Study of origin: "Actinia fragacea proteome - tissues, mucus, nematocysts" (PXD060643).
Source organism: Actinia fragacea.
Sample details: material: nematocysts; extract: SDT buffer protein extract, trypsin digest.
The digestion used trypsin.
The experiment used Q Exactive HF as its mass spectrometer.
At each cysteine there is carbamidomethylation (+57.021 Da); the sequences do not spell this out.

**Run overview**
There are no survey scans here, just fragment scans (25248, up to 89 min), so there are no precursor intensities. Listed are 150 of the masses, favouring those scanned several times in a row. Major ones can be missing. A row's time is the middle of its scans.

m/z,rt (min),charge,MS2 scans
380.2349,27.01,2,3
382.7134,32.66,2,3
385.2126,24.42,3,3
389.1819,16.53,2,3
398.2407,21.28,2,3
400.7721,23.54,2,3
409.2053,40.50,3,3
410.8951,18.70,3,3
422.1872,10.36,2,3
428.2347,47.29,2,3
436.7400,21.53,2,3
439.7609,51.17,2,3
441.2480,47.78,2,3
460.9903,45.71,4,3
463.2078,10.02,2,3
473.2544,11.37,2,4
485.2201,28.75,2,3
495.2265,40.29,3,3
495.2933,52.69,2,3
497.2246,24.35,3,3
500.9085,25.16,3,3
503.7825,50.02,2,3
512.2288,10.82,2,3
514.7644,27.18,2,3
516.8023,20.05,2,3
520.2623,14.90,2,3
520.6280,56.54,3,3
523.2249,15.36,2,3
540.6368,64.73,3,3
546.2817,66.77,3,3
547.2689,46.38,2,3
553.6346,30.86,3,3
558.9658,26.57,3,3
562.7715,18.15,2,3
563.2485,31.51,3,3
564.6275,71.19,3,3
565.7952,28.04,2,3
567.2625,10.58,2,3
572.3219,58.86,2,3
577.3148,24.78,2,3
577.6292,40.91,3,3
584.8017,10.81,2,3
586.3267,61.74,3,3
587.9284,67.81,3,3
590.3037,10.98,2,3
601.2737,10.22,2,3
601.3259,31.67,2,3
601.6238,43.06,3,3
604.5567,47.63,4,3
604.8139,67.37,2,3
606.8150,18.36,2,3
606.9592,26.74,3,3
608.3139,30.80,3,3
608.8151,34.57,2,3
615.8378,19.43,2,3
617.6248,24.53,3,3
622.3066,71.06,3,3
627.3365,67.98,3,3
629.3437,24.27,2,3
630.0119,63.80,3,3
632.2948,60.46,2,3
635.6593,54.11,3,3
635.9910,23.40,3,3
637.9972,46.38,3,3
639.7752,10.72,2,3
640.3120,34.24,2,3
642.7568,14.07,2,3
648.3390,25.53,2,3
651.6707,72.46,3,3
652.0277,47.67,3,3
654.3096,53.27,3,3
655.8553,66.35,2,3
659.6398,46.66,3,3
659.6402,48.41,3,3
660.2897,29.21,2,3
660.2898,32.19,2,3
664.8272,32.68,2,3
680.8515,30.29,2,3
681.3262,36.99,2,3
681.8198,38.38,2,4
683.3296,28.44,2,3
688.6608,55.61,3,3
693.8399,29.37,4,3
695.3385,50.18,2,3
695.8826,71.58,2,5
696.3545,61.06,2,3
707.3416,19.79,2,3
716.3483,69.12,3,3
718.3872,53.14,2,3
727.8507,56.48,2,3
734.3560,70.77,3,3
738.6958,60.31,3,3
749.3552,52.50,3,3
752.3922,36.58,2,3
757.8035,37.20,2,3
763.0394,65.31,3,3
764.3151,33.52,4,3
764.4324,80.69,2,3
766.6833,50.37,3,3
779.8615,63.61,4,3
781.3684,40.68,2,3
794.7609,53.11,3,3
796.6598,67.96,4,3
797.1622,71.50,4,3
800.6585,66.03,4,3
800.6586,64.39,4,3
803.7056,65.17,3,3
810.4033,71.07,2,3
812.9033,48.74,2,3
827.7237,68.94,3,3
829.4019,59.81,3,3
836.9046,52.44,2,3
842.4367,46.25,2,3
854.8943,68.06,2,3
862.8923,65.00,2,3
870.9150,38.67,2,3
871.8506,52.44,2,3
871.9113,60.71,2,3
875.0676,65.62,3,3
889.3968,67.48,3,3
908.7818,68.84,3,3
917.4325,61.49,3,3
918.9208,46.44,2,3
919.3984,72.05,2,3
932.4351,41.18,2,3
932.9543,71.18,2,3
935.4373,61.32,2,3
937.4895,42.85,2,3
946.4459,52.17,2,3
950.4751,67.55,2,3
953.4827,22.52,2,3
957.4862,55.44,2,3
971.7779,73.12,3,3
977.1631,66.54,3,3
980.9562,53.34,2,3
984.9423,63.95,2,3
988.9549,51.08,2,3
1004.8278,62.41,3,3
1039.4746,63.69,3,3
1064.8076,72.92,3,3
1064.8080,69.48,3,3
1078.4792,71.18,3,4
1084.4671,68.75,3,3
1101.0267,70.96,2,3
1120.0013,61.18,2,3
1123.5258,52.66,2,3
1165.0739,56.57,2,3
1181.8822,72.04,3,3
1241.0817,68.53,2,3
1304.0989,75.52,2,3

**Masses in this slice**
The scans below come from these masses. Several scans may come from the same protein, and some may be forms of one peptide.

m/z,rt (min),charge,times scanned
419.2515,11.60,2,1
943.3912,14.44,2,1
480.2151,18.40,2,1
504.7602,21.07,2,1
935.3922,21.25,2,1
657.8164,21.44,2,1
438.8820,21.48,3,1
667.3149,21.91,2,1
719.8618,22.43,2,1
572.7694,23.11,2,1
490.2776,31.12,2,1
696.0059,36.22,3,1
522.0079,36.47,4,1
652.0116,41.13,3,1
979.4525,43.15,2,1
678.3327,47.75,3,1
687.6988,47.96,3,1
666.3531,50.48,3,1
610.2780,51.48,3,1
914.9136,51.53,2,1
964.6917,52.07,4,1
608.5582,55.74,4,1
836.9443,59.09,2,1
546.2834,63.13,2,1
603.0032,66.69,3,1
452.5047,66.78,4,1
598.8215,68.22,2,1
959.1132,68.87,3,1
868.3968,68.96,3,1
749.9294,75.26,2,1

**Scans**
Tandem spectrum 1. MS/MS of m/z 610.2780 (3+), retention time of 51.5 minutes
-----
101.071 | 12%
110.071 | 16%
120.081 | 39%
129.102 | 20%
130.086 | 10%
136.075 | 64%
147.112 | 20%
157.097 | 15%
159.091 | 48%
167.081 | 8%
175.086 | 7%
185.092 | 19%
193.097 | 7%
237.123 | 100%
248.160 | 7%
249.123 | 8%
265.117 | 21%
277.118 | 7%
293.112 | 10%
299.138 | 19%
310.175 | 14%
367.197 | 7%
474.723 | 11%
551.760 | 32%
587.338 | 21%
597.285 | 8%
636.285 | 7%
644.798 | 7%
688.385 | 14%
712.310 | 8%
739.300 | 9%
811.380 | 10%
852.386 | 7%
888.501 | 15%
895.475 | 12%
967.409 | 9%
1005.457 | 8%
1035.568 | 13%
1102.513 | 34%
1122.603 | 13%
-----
ID: TYEFWPGHVDTEGYK [99%]
What each peak is: 110.07 [Imm-H], 120.08 [Imm-F], 129.10 [y1-H2O+], 130.09 [y1-NH3+], 136.08 [Imm-Y], 147.11 [y1+], 159.09 [Imm-W], 237.12 [a2+], 249.12 [EF-CO internal], 265.12 [b2+], 277.12 [EF internal], 293.11 [YE internal], 310.18 [y2+], 367.20 [y3+], 474.72 [y8++], 551.76 [y10++], 597.29 [y5+], 636.29 [y11-NH3++], 644.80 [y11++], 712.31 [y6+], 811.38 [y7+], 1005.46 [y9+], 1102.51 [y10+]

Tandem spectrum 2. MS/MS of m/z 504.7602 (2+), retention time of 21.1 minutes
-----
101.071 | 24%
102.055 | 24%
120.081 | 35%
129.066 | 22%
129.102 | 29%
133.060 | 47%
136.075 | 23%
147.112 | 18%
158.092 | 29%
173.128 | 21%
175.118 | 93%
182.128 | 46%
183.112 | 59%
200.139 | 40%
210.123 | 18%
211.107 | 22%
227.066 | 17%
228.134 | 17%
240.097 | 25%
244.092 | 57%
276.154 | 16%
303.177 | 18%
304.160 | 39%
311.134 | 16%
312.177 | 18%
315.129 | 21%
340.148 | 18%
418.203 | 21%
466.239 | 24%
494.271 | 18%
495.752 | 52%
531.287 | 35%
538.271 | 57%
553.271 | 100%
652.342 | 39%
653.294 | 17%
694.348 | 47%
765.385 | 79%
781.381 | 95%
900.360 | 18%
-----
ID: QVEVSYAGR [99%]
What each peak is: 101.07 [a1+], 102.06 [Imm-E], 129.07 [AG internal], 136.08 [Imm-Y], 158.09 [y1-NH3+], 175.12 [y1+], 200.14 [a2+], 210.12 [b2-H2O+], 211.11 [b2-NH3+], 228.13 [b2+], 303.18 [y3+], 340.15 [b3-NH3+], 466.24 [y4+], 495.75 [prec-H2O++], 553.27 [y5+], 652.34 [y6+], 781.38 [y7+]

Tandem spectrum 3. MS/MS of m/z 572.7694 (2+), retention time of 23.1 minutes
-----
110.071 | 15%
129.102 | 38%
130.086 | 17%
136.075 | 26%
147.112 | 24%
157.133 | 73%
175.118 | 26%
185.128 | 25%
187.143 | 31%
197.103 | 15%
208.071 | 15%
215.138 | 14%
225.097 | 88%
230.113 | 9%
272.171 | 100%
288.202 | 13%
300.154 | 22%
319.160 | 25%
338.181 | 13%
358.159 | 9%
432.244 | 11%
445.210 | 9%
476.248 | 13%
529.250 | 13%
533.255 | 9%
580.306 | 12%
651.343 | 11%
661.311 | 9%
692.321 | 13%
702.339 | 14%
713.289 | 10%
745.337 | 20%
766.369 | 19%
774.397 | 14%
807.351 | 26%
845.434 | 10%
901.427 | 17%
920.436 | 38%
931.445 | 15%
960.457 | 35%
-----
ID: SHIDEMIGDK [99%]
What each peak is: 110.07 [Imm-H], 129.10 [y1-H2O+], 130.09 [y1-NH3+], 147.11 [y1+], 197.10 [a2+], 225.10 [b2+], 319.16 [y3+], 338.18 [b3+], 358.16 [IDE internal], 432.24 [y4+], 529.25 [y9++], 692.32 [y6+], 713.29 [b6+], 807.35 [y7+], 920.44 [y8+]

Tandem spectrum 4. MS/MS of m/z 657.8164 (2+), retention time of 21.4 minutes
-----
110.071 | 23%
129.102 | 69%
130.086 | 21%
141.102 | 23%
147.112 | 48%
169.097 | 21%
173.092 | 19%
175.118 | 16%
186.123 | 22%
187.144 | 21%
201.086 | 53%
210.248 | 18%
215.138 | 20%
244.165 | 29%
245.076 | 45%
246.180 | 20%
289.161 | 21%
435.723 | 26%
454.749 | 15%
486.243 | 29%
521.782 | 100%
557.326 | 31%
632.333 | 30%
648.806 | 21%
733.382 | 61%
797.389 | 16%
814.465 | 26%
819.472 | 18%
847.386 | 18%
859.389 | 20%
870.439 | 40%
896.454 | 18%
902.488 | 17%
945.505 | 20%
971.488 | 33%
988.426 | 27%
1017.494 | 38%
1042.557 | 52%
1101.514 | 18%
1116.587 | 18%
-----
ID: DEVTHTLTENR [99%]
What each peak is: 110.07 [Imm-H], 175.12 [y1+], 245.08 [b2+], 289.16 [y2+], 435.72 [y7++], 486.24 [y8++], 632.33 [y5+], 648.81 [prec-H2O++], 733.38 [y6+], 870.44 [y7+], 971.49 [y8+]
Likely co-fragmented peptide: EAAPMEKPDVVK, 2+, precursor 657.34. Ions: 147.11 [y1+], 201.09 [b2+], 246.18 [y2+], 557.33 [y5+], 814.47 [y7+], 945.51 [y8+], 1042.56 [y9+]

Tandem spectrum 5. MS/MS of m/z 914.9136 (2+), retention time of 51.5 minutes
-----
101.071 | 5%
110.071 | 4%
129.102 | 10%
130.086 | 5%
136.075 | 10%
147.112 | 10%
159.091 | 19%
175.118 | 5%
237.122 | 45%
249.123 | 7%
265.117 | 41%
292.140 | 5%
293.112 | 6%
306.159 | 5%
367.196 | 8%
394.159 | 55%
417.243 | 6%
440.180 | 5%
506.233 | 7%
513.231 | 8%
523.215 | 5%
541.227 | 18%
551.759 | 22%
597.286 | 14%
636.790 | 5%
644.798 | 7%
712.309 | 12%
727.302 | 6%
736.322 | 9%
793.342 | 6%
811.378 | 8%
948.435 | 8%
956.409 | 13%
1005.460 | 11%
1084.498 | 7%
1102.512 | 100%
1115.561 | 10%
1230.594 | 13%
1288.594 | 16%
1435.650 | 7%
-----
Same neutral mass as scan 1, at another charge and at about the same time. Recurring here: scan 1's y3+, y5+, y6+, y7+, y9+, y10+, y10++ and y11++.
ID: TYEFWPGHVDTEGYK [99%]
What each peak is: 110.07 [Imm-H], 129.10 [y1-H2O+], 130.09 [y1-NH3+], 136.08 [Imm-Y], 147.11 [y1+], 159.09 [Imm-W], 237.12 [a2+], 265.12 [b2+], 292.14 [PGH internal], 293.11 [YE internal], 367.20 [y3+], 394.16 [b3+], 440.18 [YEF internal], 506.23 [PGHVD internal], 513.23 [a4+], 523.22 [b4-H2O+], 541.23 [b4+], 551.76 [y10++], 597.29 [y5+], 644.80 [y11++], 712.31 [y6+], 727.30 [b5+], 811.38 [y7+], 948.44 [y8+], 1005.46 [y9+], 1084.50 [y10-H2O+], 1102.51 [y10+], 1288.59 [y11+], 1435.65 [y12+]

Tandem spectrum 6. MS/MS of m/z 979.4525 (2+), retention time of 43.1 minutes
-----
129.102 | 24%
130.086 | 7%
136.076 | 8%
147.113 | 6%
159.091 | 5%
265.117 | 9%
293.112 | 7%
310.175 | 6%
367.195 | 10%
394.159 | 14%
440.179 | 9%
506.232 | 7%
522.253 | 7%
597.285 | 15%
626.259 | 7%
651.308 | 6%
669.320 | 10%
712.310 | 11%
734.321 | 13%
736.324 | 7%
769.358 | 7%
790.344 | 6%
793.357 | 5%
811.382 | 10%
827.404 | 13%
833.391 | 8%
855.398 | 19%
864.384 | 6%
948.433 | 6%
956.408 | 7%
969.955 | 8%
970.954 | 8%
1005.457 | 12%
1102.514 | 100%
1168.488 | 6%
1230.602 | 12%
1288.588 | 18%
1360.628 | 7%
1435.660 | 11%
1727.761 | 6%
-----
ID: KTYEFWPGHVDTEGYK as its M+1 isotope [90%]
What each peak is: 129.10 [y1-H2O+], 130.09 [y1-NH3+], 136.08 [Imm-Y], 147.11 [y1+], 159.09 [Imm-W], 265.12 [TY internal], 293.11 [YE internal], 310.18 [y2+], 367.20 [y3+], 394.16 [TYE internal], 440.18 [YEF internal], 506.23 [PGHVD internal], 522.25 [b4+], 597.29 [y5+], 626.26 [YEFW internal], 651.31 [b5-H2O+], 669.32 [b5+], 712.31 [y6+], 811.38 [y7+], 827.40 [a6+], 855.40 [b6+], 864.38 [y14++], 948.43 [y8+], 969.96 [prec-H2O++], 1005.46 [y9+], 1102.51 [y10+], 1288.59 [y11+], 1360.63 [b11+], 1435.66 [y12+], 1727.76 [y14+]

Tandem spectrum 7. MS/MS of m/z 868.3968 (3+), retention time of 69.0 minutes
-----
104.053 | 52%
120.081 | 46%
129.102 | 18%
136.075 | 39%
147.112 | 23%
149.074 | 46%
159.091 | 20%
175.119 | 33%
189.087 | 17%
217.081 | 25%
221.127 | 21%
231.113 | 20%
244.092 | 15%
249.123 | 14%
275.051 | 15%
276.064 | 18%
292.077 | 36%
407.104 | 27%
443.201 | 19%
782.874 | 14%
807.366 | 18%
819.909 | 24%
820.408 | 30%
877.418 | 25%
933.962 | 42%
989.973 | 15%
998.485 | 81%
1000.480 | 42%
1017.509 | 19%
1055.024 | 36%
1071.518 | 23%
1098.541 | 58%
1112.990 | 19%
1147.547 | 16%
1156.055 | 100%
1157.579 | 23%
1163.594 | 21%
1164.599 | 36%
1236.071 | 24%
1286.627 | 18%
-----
ID: MCDSIELDRPWQAPNALEWDR as its M+1 isotope [99%]
What each peak is: 104.05 [Imm-M], 159.09 [Imm-W], 175.12 [y1+], 276.06 [CD internal], 292.08 [b2+], 407.10 [b3+], 819.91 [y13++], 820.41 [y13++ iso1], 877.42 [y14++], 933.96 [y15++], 989.97 [y16-NH3++], 998.49 [y16++], 1000.48 [y8+], 1055.02 [y17++], 1071.52 [y9+], 1098.54 [y18++], 1147.55 [y19-NH3++], 1156.06 [y19++], 1236.07 [y20++]

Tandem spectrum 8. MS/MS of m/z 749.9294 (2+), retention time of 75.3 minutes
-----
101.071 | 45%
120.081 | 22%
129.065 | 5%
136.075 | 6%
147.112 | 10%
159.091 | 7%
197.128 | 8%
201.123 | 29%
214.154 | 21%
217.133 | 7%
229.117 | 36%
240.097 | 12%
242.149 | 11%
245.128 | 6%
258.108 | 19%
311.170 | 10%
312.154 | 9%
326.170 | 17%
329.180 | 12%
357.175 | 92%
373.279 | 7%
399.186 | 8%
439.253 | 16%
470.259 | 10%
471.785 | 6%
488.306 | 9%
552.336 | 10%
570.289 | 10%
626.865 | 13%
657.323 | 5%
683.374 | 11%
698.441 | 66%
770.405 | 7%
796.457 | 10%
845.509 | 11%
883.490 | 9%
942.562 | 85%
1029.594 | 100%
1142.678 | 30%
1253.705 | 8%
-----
ID: VEQISPFPLDLIK [99%]
What each peak is: 101.07 [Imm-Q], 120.08 [Imm-F], 147.11 [y1+], 201.12 [a2+], 214.15 [QI-CO internal], 217.13 [PF-CO internal], 229.12 [b2+], 240.10 [EQ-H2O internal], 242.15 [QI internal], 245.13 [PF internal], 258.11 [EQ internal], 326.17 [PLD internal], 329.18 [a3+], 357.18 [b3+], 373.28 [y3+], 439.25 [PLDL internal], 470.26 [b4+], 471.79 [y8++], 488.31 [y4+], 552.34 [PLDLI internal], 570.29 [PFPLD internal], 626.87 [y11-H2O++], 683.37 [PFPLDL internal], 698.44 [y6+], 845.51 [y7+], 942.56 [y8+], 1029.59 [y9+], 1142.68 [y10+], 1253.71 [y11-NH3+]

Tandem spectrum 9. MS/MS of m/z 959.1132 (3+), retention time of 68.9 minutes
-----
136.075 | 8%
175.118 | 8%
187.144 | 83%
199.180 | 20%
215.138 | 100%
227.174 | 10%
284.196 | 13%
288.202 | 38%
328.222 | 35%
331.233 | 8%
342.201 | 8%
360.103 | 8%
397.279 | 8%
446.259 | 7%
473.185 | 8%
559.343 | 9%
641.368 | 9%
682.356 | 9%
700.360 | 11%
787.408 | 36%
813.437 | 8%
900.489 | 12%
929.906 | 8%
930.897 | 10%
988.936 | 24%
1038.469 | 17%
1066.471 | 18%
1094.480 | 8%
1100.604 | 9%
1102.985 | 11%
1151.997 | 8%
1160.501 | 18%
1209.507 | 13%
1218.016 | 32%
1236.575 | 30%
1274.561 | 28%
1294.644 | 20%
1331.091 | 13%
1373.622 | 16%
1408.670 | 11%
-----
ID: TLLLDDEVTQMNEHGINCFNQDLR [99%]
What each peak is: 175.12 [y1+], 187.14 [a2+], 199.18 [LL-CO internal], 215.14 [b2+], 227.17 [LL internal], 288.20 [y2+], 328.22 [b3+], 342.20 [LLD internal], 360.10 [DDE internal], 473.19 [LDDE internal], 929.91 [y15-NH3++], 988.94 [y16++], 1038.47 [y17++], 1066.47 [y8+], 1094.48 [y18-NH3++], 1102.99 [y18++], 1152.00 [y19-NH3++], 1160.50 [y19++], 1209.51 [y20-NH3++], 1218.02 [y20++], 1236.58 [y10+], 1274.56 [y21++], 1331.09 [y22++], 1373.62 [y11+]

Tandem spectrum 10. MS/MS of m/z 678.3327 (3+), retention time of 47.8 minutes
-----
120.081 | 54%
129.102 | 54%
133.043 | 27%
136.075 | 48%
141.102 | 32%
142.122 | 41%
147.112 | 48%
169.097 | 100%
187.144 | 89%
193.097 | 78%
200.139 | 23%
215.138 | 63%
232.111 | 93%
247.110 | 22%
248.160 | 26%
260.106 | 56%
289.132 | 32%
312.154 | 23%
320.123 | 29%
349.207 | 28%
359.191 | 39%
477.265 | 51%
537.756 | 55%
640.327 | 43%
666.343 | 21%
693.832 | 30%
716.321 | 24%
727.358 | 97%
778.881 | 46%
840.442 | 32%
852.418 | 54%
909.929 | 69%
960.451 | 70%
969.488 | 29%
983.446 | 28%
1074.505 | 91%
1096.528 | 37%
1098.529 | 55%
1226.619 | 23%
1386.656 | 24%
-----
ID: ITDFGLCKEEISYGATTK [99%]
What each peak is: 120.08 [Imm-F], 129.10 [y1-H2O+], 133.04 [Imm-C(cam)], 136.08 [Imm-Y], 147.11 [y1+], 187.14 [a2+], 215.14 [b2+], 248.16 [y2+], 289.13 [CK internal], 312.15 [b3-H2O+], 320.12 [DFG internal], 349.21 [y3+], 477.27 [y5+], 640.33 [y6+], 693.83 [y12++], 727.36 [y7+], 840.44 [y8+], 852.42 [y15++], 909.93 [y16++], 960.45 [y17++], 969.49 [y9+], 1098.53 [y10+], 1226.62 [y11+], 1386.66 [y12+]

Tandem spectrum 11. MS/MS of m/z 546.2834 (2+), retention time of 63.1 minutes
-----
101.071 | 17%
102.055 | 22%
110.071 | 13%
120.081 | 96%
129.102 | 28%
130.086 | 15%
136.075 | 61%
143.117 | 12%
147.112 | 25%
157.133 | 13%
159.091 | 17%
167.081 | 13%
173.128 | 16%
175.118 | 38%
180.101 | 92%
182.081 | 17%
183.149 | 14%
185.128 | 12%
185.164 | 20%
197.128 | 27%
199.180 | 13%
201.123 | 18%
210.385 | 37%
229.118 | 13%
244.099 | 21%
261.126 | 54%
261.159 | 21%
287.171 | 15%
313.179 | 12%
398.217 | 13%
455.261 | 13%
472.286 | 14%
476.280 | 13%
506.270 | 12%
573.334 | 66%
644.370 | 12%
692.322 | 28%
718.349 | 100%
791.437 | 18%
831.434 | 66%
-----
ID: unknown

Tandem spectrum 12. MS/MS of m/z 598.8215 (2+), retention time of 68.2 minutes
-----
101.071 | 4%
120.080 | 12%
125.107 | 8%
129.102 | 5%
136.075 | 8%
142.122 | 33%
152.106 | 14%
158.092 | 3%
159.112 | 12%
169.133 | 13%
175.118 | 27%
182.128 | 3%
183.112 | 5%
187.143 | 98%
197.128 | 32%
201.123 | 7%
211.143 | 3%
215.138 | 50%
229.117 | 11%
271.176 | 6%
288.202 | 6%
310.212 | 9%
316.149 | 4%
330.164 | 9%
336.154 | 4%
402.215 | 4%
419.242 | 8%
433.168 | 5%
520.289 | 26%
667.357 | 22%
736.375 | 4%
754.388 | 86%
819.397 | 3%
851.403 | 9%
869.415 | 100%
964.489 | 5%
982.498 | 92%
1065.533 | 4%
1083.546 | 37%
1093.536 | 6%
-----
ID: LTLDSFTMLR [99%]
What each peak is: 120.08 [Imm-F], 158.09 [y1-NH3+], 175.12 [y1+], 187.14 [a2+], 197.13 [b2-H2O+], 201.12 [LD-CO internal], 215.14 [b2+], 229.12 [LD internal], 271.18 [y2-NH3+], 288.20 [y2+], 310.21 [b3-H2O+], 316.15 [LDS internal], 330.16 [TLD internal], 336.15 [SFT internal], 402.22 [y3-NH3+], 419.24 [y3+], 520.29 [y4+], 667.36 [y5+], 736.38 [y6-H2O+], 754.39 [y6+], 851.40 [y7-H2O+], 869.42 [y7+], 964.49 [y8-H2O+], 982.50 [y8+], 1065.53 [y9-H2O+], 1083.55 [y9+]

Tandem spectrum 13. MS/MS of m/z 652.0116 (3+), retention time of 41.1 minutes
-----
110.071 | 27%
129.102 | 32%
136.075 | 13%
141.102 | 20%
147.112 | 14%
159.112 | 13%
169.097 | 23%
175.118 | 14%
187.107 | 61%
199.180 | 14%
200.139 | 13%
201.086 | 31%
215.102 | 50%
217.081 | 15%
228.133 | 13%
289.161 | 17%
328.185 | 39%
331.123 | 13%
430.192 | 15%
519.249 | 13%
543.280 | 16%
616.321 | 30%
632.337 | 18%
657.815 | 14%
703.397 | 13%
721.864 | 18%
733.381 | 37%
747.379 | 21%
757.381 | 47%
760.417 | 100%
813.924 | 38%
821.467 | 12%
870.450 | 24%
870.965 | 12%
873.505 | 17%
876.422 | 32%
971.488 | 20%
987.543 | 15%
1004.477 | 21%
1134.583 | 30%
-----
Against scan 4, this peptide measures about 639.39 Da heavier. The peaks in common include scan 4's y1+, y2+, y5+, y6+ and y8+.
ID: DVIIAKDEVTHTLTENR [99%]
What each peak is: 110.07 [Imm-H], 175.12 [y1+], 187.11 [a2+], 200.14 [AK internal], 215.10 [b2+], 289.16 [y2+], 328.19 [b3+], 519.25 [y4+], 632.34 [y5+], 657.82 [y11++], 721.86 [y12++], 733.38 [y6+], 757.38 [y13++], 813.92 [y14++], 971.49 [y8+]

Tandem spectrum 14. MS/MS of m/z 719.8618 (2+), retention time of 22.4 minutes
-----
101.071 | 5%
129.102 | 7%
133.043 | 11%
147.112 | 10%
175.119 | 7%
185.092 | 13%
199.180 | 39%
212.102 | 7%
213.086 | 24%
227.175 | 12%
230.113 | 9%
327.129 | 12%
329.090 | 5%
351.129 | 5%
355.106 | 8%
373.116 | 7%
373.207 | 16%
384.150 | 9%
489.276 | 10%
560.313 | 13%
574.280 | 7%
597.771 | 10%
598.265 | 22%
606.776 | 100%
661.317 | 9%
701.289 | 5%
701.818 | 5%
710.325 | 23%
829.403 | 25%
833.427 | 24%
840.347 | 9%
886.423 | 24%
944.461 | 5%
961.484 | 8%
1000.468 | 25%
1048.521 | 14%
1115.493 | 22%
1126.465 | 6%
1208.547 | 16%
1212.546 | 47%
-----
ID: IIPDNGPASSNPEK [99%]
What each peak is: 129.10 [y1-H2O+], 147.11 [y1+], 185.09 [PD-CO internal], 199.18 [a2+], 212.10 [NP internal], 213.09 [PD internal], 227.18 [b2+], 327.13 [PDN internal], 373.21 [y3+], 384.15 [PDNG internal], 574.28 [y5+], 597.77 [y12-H2O++], 598.27 [y12-NH3++], 606.78 [y12++], 661.32 [y6+], 829.40 [y8+], 886.42 [y9+], 1000.47 [y10+], 1115.49 [y11+], 1212.55 [y12+]
Likely co-fragmented peptide: QTCSQLCASAGVR, 2+, precursor 719.33. Ions: 175.12 [y1+], 230.11 [b2+], 489.28 [y5+], 560.31 [y6+], 833.43 [y8+], 961.48 [y9+], 1048.52 [y10+], 1208.55 [y11+]

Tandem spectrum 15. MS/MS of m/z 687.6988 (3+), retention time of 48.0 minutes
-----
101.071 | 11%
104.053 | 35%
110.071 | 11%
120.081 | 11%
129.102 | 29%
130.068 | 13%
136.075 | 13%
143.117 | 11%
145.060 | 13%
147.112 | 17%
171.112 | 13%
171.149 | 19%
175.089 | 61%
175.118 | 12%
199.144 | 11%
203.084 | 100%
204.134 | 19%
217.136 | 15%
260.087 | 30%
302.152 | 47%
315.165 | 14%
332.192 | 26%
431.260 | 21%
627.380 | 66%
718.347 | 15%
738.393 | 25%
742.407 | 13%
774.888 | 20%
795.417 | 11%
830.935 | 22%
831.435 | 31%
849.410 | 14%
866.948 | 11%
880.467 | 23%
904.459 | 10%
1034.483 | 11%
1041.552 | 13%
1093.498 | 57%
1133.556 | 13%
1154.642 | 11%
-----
ID: MAVVANPSHLEAVDPVVQGK [99%]
What each peak is: 101.07 [Imm-Q], 104.05 [Imm-M], 110.07 [Imm-H], 129.10 [y1-H2O+], 143.12 [AV-CO internal], 147.11 [y1+], 171.11 [AV internal], 171.15 [VV-CO internal], 175.09 [a2+], 199.14 [VV internal], 203.08 [b2+], 204.13 [y2+], 302.15 [b3+], 315.17 [y3-NH3+], 332.19 [y3+], 431.26 [y4+], 627.38 [y6+], 738.39 [y14++], 742.41 [y7+], 795.42 [y15++], 830.94 [y16++], 831.44 [y16++ iso1], 880.47 [y17++], 1041.55 [y10+], 1154.64 [y11+]

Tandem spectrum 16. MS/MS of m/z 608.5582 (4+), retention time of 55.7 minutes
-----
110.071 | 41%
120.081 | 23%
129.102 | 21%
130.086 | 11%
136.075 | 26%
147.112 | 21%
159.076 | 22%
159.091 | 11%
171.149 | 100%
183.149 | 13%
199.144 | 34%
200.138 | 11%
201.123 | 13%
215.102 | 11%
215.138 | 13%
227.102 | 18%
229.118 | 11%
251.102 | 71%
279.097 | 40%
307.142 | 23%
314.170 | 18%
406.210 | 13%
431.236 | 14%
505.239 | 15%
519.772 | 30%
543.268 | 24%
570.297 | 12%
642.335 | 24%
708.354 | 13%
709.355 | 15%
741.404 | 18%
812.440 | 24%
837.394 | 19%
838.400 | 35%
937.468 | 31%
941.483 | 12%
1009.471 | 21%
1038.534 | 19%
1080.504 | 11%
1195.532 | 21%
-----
ID: VVDAPIFHVNADDPEAVVHVCK [99%]
What each peak is: 110.07 [Imm-H], 120.08 [Imm-F], 129.10 [y1-H2O+], 130.09 [y1-NH3+], 147.11 [y1+], 171.15 [a2+], 199.14 [b2+], 215.10 [VD internal], 227.10 [PE internal], 307.14 [y2+], 314.17 [b3+], 406.21 [y3+], 431.24 [b8-H2O++], 519.77 [y9++], 543.27 [y4+], 642.34 [y5+], 741.40 [y6+], 812.44 [y7+], 837.39 [b16-NH3++], 941.48 [y8+], 1038.53 [y9+]

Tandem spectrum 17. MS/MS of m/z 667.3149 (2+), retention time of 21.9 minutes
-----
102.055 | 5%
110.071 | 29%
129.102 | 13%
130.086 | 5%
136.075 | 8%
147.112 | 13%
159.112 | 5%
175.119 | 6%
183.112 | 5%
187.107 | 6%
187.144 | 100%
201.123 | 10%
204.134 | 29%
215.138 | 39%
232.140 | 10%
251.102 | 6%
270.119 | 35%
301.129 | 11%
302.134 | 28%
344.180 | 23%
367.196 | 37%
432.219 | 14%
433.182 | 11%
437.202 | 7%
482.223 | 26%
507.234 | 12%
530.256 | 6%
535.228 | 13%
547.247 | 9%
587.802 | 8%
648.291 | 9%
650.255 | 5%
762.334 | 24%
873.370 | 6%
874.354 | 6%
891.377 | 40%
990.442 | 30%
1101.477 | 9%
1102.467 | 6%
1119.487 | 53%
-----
ID: TIEVENTDAEGR [99%]
What each peak is: 102.06 [Imm-E], 175.12 [y1+], 187.14 [a2+], 215.14 [b2+], 232.14 [y2+], 344.18 [b3+], 432.22 [y4+], 547.25 [y5+], 648.29 [y6+], 762.33 [y7+], 873.37 [y8-H2O+], 874.35 [y8-NH3+], 891.38 [y8+], 990.44 [y9+], 1101.48 [y10-H2O+], 1102.47 [y10-NH3+], 1119.49 [y10+]

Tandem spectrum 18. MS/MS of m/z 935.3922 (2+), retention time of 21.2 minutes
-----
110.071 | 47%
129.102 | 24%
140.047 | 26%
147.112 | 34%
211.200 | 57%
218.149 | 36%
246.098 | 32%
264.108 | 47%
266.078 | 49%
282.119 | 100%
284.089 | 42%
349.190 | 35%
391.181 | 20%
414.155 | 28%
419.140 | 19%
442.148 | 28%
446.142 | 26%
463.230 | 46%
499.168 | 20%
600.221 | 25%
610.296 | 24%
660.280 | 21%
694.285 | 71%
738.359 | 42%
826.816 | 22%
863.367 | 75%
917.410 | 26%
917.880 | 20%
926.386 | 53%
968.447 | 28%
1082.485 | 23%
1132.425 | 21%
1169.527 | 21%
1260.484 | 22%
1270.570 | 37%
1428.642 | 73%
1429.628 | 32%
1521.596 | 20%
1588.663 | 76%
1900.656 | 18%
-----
ID: GSHCGTTSNTEGAFNMAK [99%]
What each peak is: 110.07 [Imm-H], 129.10 [y1-H2O+], 147.11 [y1+], 218.15 [y2+], 264.11 [b3-H2O+], 282.12 [b3+], 349.19 [y3+], 414.16 [a4+], 442.15 [b4+], 463.23 [y4+], 499.17 [b5+], 600.22 [b6+], 610.30 [y5+], 738.36 [y7+], 826.82 [b16++], 863.37 [y16++], 926.39 [prec-H2O++], 968.45 [y9+], 1082.49 [y10+], 1132.43 [b11+], 1169.53 [y11+], 1260.48 [b13+], 1270.57 [y12+], 1428.64 [y14+], 1521.60 [b15+], 1588.66 [y15+]

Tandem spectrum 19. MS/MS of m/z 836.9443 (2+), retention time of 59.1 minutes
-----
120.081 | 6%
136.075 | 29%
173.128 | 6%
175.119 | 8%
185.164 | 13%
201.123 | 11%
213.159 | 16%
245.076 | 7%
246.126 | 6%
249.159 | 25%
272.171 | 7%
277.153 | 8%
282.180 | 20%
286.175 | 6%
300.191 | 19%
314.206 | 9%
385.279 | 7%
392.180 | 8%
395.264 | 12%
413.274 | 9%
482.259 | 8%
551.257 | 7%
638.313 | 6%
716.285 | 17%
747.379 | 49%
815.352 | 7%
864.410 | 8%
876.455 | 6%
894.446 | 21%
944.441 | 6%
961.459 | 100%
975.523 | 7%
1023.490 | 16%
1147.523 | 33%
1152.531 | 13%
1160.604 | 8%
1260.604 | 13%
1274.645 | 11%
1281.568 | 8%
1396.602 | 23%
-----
ID: no confident match

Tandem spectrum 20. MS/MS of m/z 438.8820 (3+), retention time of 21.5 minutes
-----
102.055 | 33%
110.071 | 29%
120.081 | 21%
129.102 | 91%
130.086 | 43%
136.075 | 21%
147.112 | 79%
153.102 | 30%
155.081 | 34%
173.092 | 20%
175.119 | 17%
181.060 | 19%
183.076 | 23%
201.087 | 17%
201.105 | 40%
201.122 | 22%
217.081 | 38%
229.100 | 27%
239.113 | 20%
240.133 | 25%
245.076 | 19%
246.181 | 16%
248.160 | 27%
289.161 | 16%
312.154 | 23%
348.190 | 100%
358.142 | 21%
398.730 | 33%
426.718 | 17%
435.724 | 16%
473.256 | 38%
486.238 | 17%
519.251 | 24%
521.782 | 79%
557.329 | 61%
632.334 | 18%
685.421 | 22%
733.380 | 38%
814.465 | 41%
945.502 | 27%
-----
Same neutral mass as scan 4, in a different charge state and at about the same time. The peaks in common include scan 4's b2+, y1+, y2+, y5+, y6+ and y7++.
ID: DEVTHTLTENR [99%]
What each peak is: 102.06 [Imm-E], 110.07 [Imm-H], 175.12 [y1+], 217.08 [a2+], 245.08 [b2+], 289.16 [y2+], 426.72 [y7-H2O++], 435.72 [y7++], 519.25 [y4+], 632.33 [y5+], 733.38 [y6+]
Likely co-fragmented peptide: EAAPMEKPDVVK, 3+, precursor 438.56. Ions: 147.11 [y1+], 201.09 [b2+], 246.18 [y2+], 557.33 [y5+], 685.42 [y6+], 814.47 [y7+], 945.50 [y8+]

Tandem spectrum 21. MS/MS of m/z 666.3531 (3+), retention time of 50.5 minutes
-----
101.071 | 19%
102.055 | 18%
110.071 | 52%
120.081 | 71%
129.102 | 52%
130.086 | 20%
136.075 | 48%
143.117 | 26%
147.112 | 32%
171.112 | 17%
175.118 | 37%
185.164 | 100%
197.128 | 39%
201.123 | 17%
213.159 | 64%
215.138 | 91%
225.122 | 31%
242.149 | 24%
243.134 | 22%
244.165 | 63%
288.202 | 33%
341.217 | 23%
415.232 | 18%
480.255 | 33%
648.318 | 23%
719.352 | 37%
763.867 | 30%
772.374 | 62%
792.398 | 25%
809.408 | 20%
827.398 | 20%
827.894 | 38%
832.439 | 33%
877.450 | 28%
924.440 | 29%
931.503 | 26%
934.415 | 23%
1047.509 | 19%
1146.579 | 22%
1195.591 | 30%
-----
ID: LVLQPNHGTIDESLAAYR [90%]
What each peak is: 101.07 [Imm-Q], 102.06 [Imm-E], 110.07 [Imm-H], 136.08 [Imm-Y], 175.12 [y1+], 185.16 [a2+], 197.13 [TI-H2O internal], 201.12 [SL internal], 213.16 [b2+], 215.14 [TI internal], 242.15 [LQ internal], 341.22 [VLQ internal], 480.26 [y4+], 763.87 [y14-NH3++], 772.37 [y14++], 809.41 [y7+], 827.40 [y15-H2O++], 827.89 [y15-NH3++], 924.44 [y8+], 1195.59 [y11+]

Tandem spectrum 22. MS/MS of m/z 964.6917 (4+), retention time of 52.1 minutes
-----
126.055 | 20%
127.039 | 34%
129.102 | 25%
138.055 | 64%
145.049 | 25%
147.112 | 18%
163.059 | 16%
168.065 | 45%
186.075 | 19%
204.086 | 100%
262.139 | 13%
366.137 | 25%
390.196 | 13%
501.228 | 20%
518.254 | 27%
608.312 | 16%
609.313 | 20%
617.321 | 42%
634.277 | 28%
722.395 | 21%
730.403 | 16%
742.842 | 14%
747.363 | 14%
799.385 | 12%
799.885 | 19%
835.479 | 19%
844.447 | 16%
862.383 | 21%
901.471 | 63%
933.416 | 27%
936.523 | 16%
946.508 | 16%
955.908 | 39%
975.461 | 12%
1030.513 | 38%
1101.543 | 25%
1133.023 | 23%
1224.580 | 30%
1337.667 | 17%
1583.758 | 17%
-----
ID: none found

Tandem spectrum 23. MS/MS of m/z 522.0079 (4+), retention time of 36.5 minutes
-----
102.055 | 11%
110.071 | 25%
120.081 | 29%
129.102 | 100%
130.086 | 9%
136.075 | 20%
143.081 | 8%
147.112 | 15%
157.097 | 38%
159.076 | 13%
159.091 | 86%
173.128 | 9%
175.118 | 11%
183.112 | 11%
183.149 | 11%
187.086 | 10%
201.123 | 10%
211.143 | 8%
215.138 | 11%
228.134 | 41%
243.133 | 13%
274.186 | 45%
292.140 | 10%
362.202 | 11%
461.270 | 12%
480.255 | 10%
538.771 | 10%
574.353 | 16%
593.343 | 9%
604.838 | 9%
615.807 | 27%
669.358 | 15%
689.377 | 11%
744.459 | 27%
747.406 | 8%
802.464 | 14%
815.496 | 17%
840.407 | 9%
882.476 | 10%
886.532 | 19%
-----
ID: KTYEFWPGHVDTEGYKK [90%]
What each peak is: 102.06 [Imm-E], 110.07 [Imm-H], 120.08 [Imm-F], 129.10 [y1-H2O+], 130.09 [y1-NH3+], 136.08 [Imm-Y], 147.11 [y1+], 159.09 [Imm-W], 292.14 [PGH internal], 538.77 [y9++], 615.81 [y11++], 840.41 [y7+]
Likely co-fragmented peptide: GVAAGLLVQSK, 2+, precursor 521.82. Ions: 157.10 [b2+], 228.13 [b3+], 362.20 [y3+], 461.27 [y4+], 574.35 [y5+], 744.46 [y7+], 815.50 [y8+], 886.53 [y9+]

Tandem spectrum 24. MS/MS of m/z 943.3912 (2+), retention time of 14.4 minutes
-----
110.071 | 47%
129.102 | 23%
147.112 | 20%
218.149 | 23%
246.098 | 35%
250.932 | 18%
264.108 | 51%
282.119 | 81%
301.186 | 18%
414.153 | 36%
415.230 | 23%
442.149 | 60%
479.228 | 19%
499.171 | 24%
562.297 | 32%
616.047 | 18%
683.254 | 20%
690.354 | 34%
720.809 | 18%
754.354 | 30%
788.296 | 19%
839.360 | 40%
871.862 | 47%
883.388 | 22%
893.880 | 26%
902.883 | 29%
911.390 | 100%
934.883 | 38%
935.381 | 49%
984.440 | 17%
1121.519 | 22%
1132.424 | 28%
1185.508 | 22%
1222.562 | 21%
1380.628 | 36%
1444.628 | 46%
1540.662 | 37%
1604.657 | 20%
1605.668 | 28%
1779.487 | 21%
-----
Against scan 18, the neutral mass is about 16.00 Da heavier. The peaks in common include scan 18's b3+, b4+, b5+, b11+, y1+ and y2+. Moved by the same mass: that scan's y4+ to 479.23, y7+ to 754.35, y9+ to 984.44, y11+ to 1185.51, y14+ to 1444.63.
ID: GSHCGTTSNTEGAFNM[Oxidation]AK [99%]
What each peak is: 110.07 [Imm-H], 129.10 [y1-H2O+], 147.11 [y1+], 218.15 [y2+], 264.11 [b3-H2O+], 282.12 [b3+], 301.19 [y3-CH4SO+], 414.15 [a4+], 415.23 [y4-CH4SO+], 442.15 [b4+], 479.23 [y4+], 499.17 [b5+], 562.30 [y5-CH4SO+], 683.25 [b7-H2O+], 690.35 [y7-CH4SO+], 754.35 [y7+], 788.30 [b8+], 883.39 [y8+], 911.39 [prec-CH4SO++], 934.88 [prec-NH3++], 935.38 [prec-NH3++ iso1], 984.44 [y9+], 1121.52 [y11-CH4SO+], 1132.42 [b11+], 1185.51 [y11+], 1222.56 [y12-CH4SO+], 1380.63 [y14-CH4SO+], 1444.63 [y14+], 1540.66 [y15-CH4SO+], 1604.66 [y15+], 1605.67 [y15+ iso1]

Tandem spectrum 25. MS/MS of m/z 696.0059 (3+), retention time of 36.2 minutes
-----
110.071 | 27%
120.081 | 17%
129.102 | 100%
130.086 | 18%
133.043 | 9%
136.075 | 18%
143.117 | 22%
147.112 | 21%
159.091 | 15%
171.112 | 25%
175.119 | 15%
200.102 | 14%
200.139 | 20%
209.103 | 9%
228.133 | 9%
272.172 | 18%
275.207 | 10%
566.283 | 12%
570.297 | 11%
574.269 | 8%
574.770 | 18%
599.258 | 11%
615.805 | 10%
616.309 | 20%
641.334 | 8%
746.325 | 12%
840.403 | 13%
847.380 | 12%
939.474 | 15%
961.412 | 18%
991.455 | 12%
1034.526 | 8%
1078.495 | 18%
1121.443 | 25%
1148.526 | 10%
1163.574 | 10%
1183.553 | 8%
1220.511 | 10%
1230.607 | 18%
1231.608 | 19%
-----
ID: KTYEFWPGHVDTEGYKK as its M+1 isotope [90%]
What each peak is: 110.07 [Imm-H], 120.08 [Imm-F], 129.10 [y1-H2O+], 130.09 [y1-NH3+], 136.08 [Imm-Y], 147.11 [y1+], 159.09 [Imm-W], 275.21 [y2+], 615.81 [y11++], 616.31 [y11++ iso1], 840.40 [y7+], 939.47 [y8+], 991.46 [b8-H2O+], 1230.61 [y11+], 1231.61 [y11+ iso1]

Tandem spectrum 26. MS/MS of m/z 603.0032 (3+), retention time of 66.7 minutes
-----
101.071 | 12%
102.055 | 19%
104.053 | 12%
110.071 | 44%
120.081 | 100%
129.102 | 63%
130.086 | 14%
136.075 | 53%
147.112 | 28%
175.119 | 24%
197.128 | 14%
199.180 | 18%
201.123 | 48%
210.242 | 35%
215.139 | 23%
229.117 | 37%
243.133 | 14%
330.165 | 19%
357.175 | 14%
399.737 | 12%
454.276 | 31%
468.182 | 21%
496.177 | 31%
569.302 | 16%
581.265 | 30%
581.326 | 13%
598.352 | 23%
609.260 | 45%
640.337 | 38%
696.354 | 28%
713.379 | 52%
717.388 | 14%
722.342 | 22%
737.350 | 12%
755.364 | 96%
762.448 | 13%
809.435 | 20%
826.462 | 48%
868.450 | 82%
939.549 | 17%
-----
ID: DLKLENLLLDADGHIK [99%]
What each peak is: 102.06 [Imm-E], 110.07 [Imm-H], 129.10 [y1-H2O+], 130.09 [y1-NH3+], 147.11 [y1+], 201.12 [a2+], 215.14 [LE-CO internal], 229.12 [b2+], 243.13 [LE internal], 357.18 [LEN internal], 454.28 [y4+], 569.30 [y5+], 581.33 [b5-H2O+], 640.34 [y6+], 696.35 [b6-NH3+], 713.38 [b6+], 717.39 [y13-NH3++], 737.35 [y7-H2O+], 755.36 [y7+], 809.44 [b7-NH3+], 826.46 [b7+], 868.45 [y8+], 939.55 [b8+]

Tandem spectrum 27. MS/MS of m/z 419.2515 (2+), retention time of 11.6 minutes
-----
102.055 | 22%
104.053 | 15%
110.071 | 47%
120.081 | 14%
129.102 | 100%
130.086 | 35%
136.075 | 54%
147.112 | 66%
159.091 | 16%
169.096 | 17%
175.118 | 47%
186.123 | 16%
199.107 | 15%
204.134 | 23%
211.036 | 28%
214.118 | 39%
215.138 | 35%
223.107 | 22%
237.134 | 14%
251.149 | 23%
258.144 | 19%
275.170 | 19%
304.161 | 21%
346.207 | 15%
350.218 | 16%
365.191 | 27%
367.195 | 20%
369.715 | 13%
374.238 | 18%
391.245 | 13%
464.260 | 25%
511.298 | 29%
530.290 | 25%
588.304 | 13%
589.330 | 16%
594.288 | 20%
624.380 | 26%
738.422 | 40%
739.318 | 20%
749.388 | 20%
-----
ID: VNLHVQK [99%]
What each peak is: 110.07 [Imm-H], 129.10 [y1-H2O+], 130.09 [y1-NH3+], 147.11 [y1+], 186.12 [a2+], 214.12 [b2+], 258.14 [y2-NH3+], 275.17 [y2+], 350.22 [LHV internal], 365.19 [NLH internal], 369.72 [y6++], 374.24 [y3+], 464.26 [b4+], 511.30 [y4+], 624.38 [y5+], 738.42 [y6+]

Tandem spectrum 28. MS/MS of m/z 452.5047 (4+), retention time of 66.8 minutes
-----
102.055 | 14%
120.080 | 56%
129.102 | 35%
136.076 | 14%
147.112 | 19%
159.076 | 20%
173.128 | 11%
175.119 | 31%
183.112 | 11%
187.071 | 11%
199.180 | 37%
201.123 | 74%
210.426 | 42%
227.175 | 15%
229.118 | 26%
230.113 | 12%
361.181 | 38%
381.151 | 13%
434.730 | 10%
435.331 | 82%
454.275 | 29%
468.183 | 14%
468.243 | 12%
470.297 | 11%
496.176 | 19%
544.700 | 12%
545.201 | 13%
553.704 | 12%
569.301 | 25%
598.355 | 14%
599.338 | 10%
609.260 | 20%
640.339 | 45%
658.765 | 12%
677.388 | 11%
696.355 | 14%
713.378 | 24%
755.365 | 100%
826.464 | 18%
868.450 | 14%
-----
Same neutral mass as scan 26, at another charge and at about the same time. Recurring here: that scan's b6+, b7+, y1+, y4+, y5+, y6+, y7+ and y8+.
ID: DLKLENLLLDADGHIK [99%]
What each peak is: 102.06 [Imm-E], 129.10 [y1-H2O+], 147.11 [y1+], 159.08 [DA-CO internal], 187.07 [DA internal], 199.18 [LL-CO internal], 201.12 [a2+], 227.18 [LL internal], 229.12 [b2+], 381.15 [ADGH internal], 434.73 [y8++], 454.28 [y4+], 470.30 [b4+], 569.30 [y5+], 599.34 [b5+], 640.34 [y6+], 696.36 [b6-NH3+], 713.38 [b6+], 755.37 [y7+], 826.46 [b7+], 868.45 [y8+]

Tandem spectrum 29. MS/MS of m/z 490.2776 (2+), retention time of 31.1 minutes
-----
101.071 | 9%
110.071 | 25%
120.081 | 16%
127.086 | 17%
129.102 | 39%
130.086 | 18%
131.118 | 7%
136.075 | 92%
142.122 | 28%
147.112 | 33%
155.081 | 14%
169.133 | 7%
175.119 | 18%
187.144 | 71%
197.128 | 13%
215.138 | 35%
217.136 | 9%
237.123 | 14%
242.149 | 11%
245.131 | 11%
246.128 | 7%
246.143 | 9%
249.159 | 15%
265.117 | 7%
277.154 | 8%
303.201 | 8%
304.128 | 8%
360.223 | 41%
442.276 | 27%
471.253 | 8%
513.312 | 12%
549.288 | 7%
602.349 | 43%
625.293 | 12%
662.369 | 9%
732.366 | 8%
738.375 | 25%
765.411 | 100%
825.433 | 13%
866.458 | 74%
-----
ID: ITYLEGGVK [99%]
What each peak is: 129.10 [y1-H2O+], 130.09 [y1-NH3+], 136.08 [Imm-Y], 147.11 [y1+], 187.14 [a2+], 197.13 [b2-H2O+], 215.14 [b2+], 237.12 [TY-CO internal], 249.16 [YL-CO internal], 265.12 [TY internal], 277.15 [YL internal], 303.20 [y3+], 360.22 [y4+], 471.25 [y5-H2O+], 602.35 [y6+], 765.41 [y7+], 866.46 [y8+]

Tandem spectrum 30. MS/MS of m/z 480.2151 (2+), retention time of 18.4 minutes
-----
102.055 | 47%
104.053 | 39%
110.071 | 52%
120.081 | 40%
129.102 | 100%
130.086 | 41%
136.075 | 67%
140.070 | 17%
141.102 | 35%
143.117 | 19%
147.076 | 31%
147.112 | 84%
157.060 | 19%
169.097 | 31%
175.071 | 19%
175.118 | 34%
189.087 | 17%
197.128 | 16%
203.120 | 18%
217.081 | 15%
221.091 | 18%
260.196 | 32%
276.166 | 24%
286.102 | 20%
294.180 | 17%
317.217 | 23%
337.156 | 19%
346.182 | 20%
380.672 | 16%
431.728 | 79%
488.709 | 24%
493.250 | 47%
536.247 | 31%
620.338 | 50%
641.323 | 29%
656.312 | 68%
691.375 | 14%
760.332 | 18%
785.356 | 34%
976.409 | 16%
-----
ID: SSEYFNGR [99%]
What each peak is: 102.06 [Imm-E], 120.08 [Imm-F], 136.08 [Imm-Y], 147.08 [a2+], 157.06 [b2-H2O+], 175.07 [b2+], 175.12 [y1+], 286.10 [b3-H2O+], 346.18 [y3+], 493.25 [y4+], 656.31 [y5+], 785.36 [y6+]

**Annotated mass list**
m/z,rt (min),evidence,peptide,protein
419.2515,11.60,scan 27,VNLHVQK,Uncharacterized protein LOC116308546 (A0A6P8JEN2)
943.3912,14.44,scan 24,GSHCGTTSNTEGAFNM[Oxidation]AK,Uncharacterized protein LOC116308546 (A0A6P8JEN2)
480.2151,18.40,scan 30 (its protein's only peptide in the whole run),SSEYFNGR,Amine oxidase (A0A6P8HYH7) (rests on one peptide)
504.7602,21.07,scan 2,QVEVSYAGR,"2-oxoglutarate dehydrogenase, mitochondrial (A0A6P8ILR2)"
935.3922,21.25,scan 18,GSHCGTTSNTEGAFNMAK,Uncharacterized protein LOC116308546 (A0A6P8JEN2)
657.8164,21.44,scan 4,DEVTHTLTENR,non-specific serine/threonine protein kinase (A0A6P8IEL8)
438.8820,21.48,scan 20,DEVTHTLTENR,non-specific serine/threonine protein kinase (A0A6P8IEL8)
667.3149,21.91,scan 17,TIEVENTDAEGR,Cytosol aminopeptidase (A0A6P8I6X4)
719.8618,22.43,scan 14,IIPDNGPASSNPEK,"2-oxoglutarate dehydrogenase, mitochondrial (A0A6P8ILR2)"
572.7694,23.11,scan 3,SHIDEMIGDK,"2-oxoglutarate dehydrogenase, mitochondrial (A0A6P8ILR2)"
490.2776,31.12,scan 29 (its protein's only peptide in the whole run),ITYLEGGVK,Gelsolin-like protein 1 (A0A6P8I8X3) (rests on one peptide)
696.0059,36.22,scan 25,KTYEFWPGHVDTEGYKK as its M+1 isotope,Uncharacterized protein LOC116308546 (A0A6P8JEN2)
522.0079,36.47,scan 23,KTYEFWPGHVDTEGYKK,Uncharacterized protein LOC116308546 (A0A6P8JEN2)
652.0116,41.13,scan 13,DVIIAKDEVTHTLTENR,non-specific serine/threonine protein kinase (A0A6P8IEL8)
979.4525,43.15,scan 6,KTYEFWPGHVDTEGYK as its M+1 isotope,Uncharacterized protein LOC116308546 (A0A6P8JEN2)
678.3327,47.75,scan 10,ITDFGLCKEEISYGATTK,non-specific serine/threonine protein kinase (A0A6P8IEL8)
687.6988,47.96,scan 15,MAVVANPSHLEAVDPVVQGK,"2-oxoglutarate dehydrogenase, mitochondrial (A0A6P8ILR2)"
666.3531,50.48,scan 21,LVLQPNHGTIDESLAAYR,Exocyst complex component (A0A6P8HKS9)
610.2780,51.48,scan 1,TYEFWPGHVDTEGYK,Uncharacterized protein LOC116308546 (A0A6P8JEN2)
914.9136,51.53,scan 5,TYEFWPGHVDTEGYK,Uncharacterized protein LOC116308546 (A0A6P8JEN2)
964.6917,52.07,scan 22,no label,-
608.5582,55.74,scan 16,VVDAPIFHVNADDPEAVVHVCK,"2-oxoglutarate dehydrogenase, mitochondrial (A0A6P8ILR2)"
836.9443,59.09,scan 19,no label,-
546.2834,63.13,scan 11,no label,-
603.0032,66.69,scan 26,DLKLENLLLDADGHIK,non-specific serine/threonine protein kinase (A0A6P8IEL8)
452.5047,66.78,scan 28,DLKLENLLLDADGHIK,non-specific serine/threonine protein kinase (A0A6P8IEL8)
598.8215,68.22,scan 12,LTLDSFTMLR,non-specific serine/threonine protein kinase (A0A6P8IEL8)
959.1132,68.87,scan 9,TLLLDDEVTQMNEHGINCFNQDLR,Exocyst complex component (A0A6P8HKS9)
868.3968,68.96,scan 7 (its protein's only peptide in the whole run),MCDSIELDRPWQAPNALEWDR as its M+1 isotope,Amine oxidase (A0A6P8HYH7) (rests on one peptide)
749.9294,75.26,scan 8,VEQISPFPLDLIK,"2-oxoglutarate dehydrogenase, mitochondrial (A0A6P8ILR2)"

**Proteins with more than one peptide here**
- Scans 1, 5, 6, 18, 23, 24, 25 and 27: 5 peptides of Uncharacterized protein LOC116308546 (LOC116308546, A0A6P8JEN2, Actinia tenebrosa). These scans cover residues 86-92, 116-132 and 153-170 of its 226 residues.
- Scans 2, 3, 8, 14, 15 and 16: 6 peptides of 2-oxoglutarate dehydrogenase, mitochondrial (LOC116302567, A0A6P8ILR2, Actinia tenebrosa). These scans cover residues 356-375, 455-476, 856-865, 870-883, 916-928 and 966-974 of its 1001 residues.
- Scans 4, 10, 12, 13, 20, 26 and 28: 5 peptides of non-specific serine/threonine protein kinase (LOC116299811, A0A6P8IEL8, Actinia tenebrosa). These scans cover residues 129-138, 168-184 and 257-290 of its 464 residues.
- Scans 7 and 30: 2 peptides of Amine oxidase (LOC116296481, A0A6P8HYH7, Actinia tenebrosa). These scans cover residues 90-97 and 126-146 of its 514 residues.
- Scans 9 and 21: 2 peptides of Exocyst complex component (LOC116293667, A0A6P8HKS9, Actinia tenebrosa). These scans cover residues 283-300 and 605-628 of its 737 residues.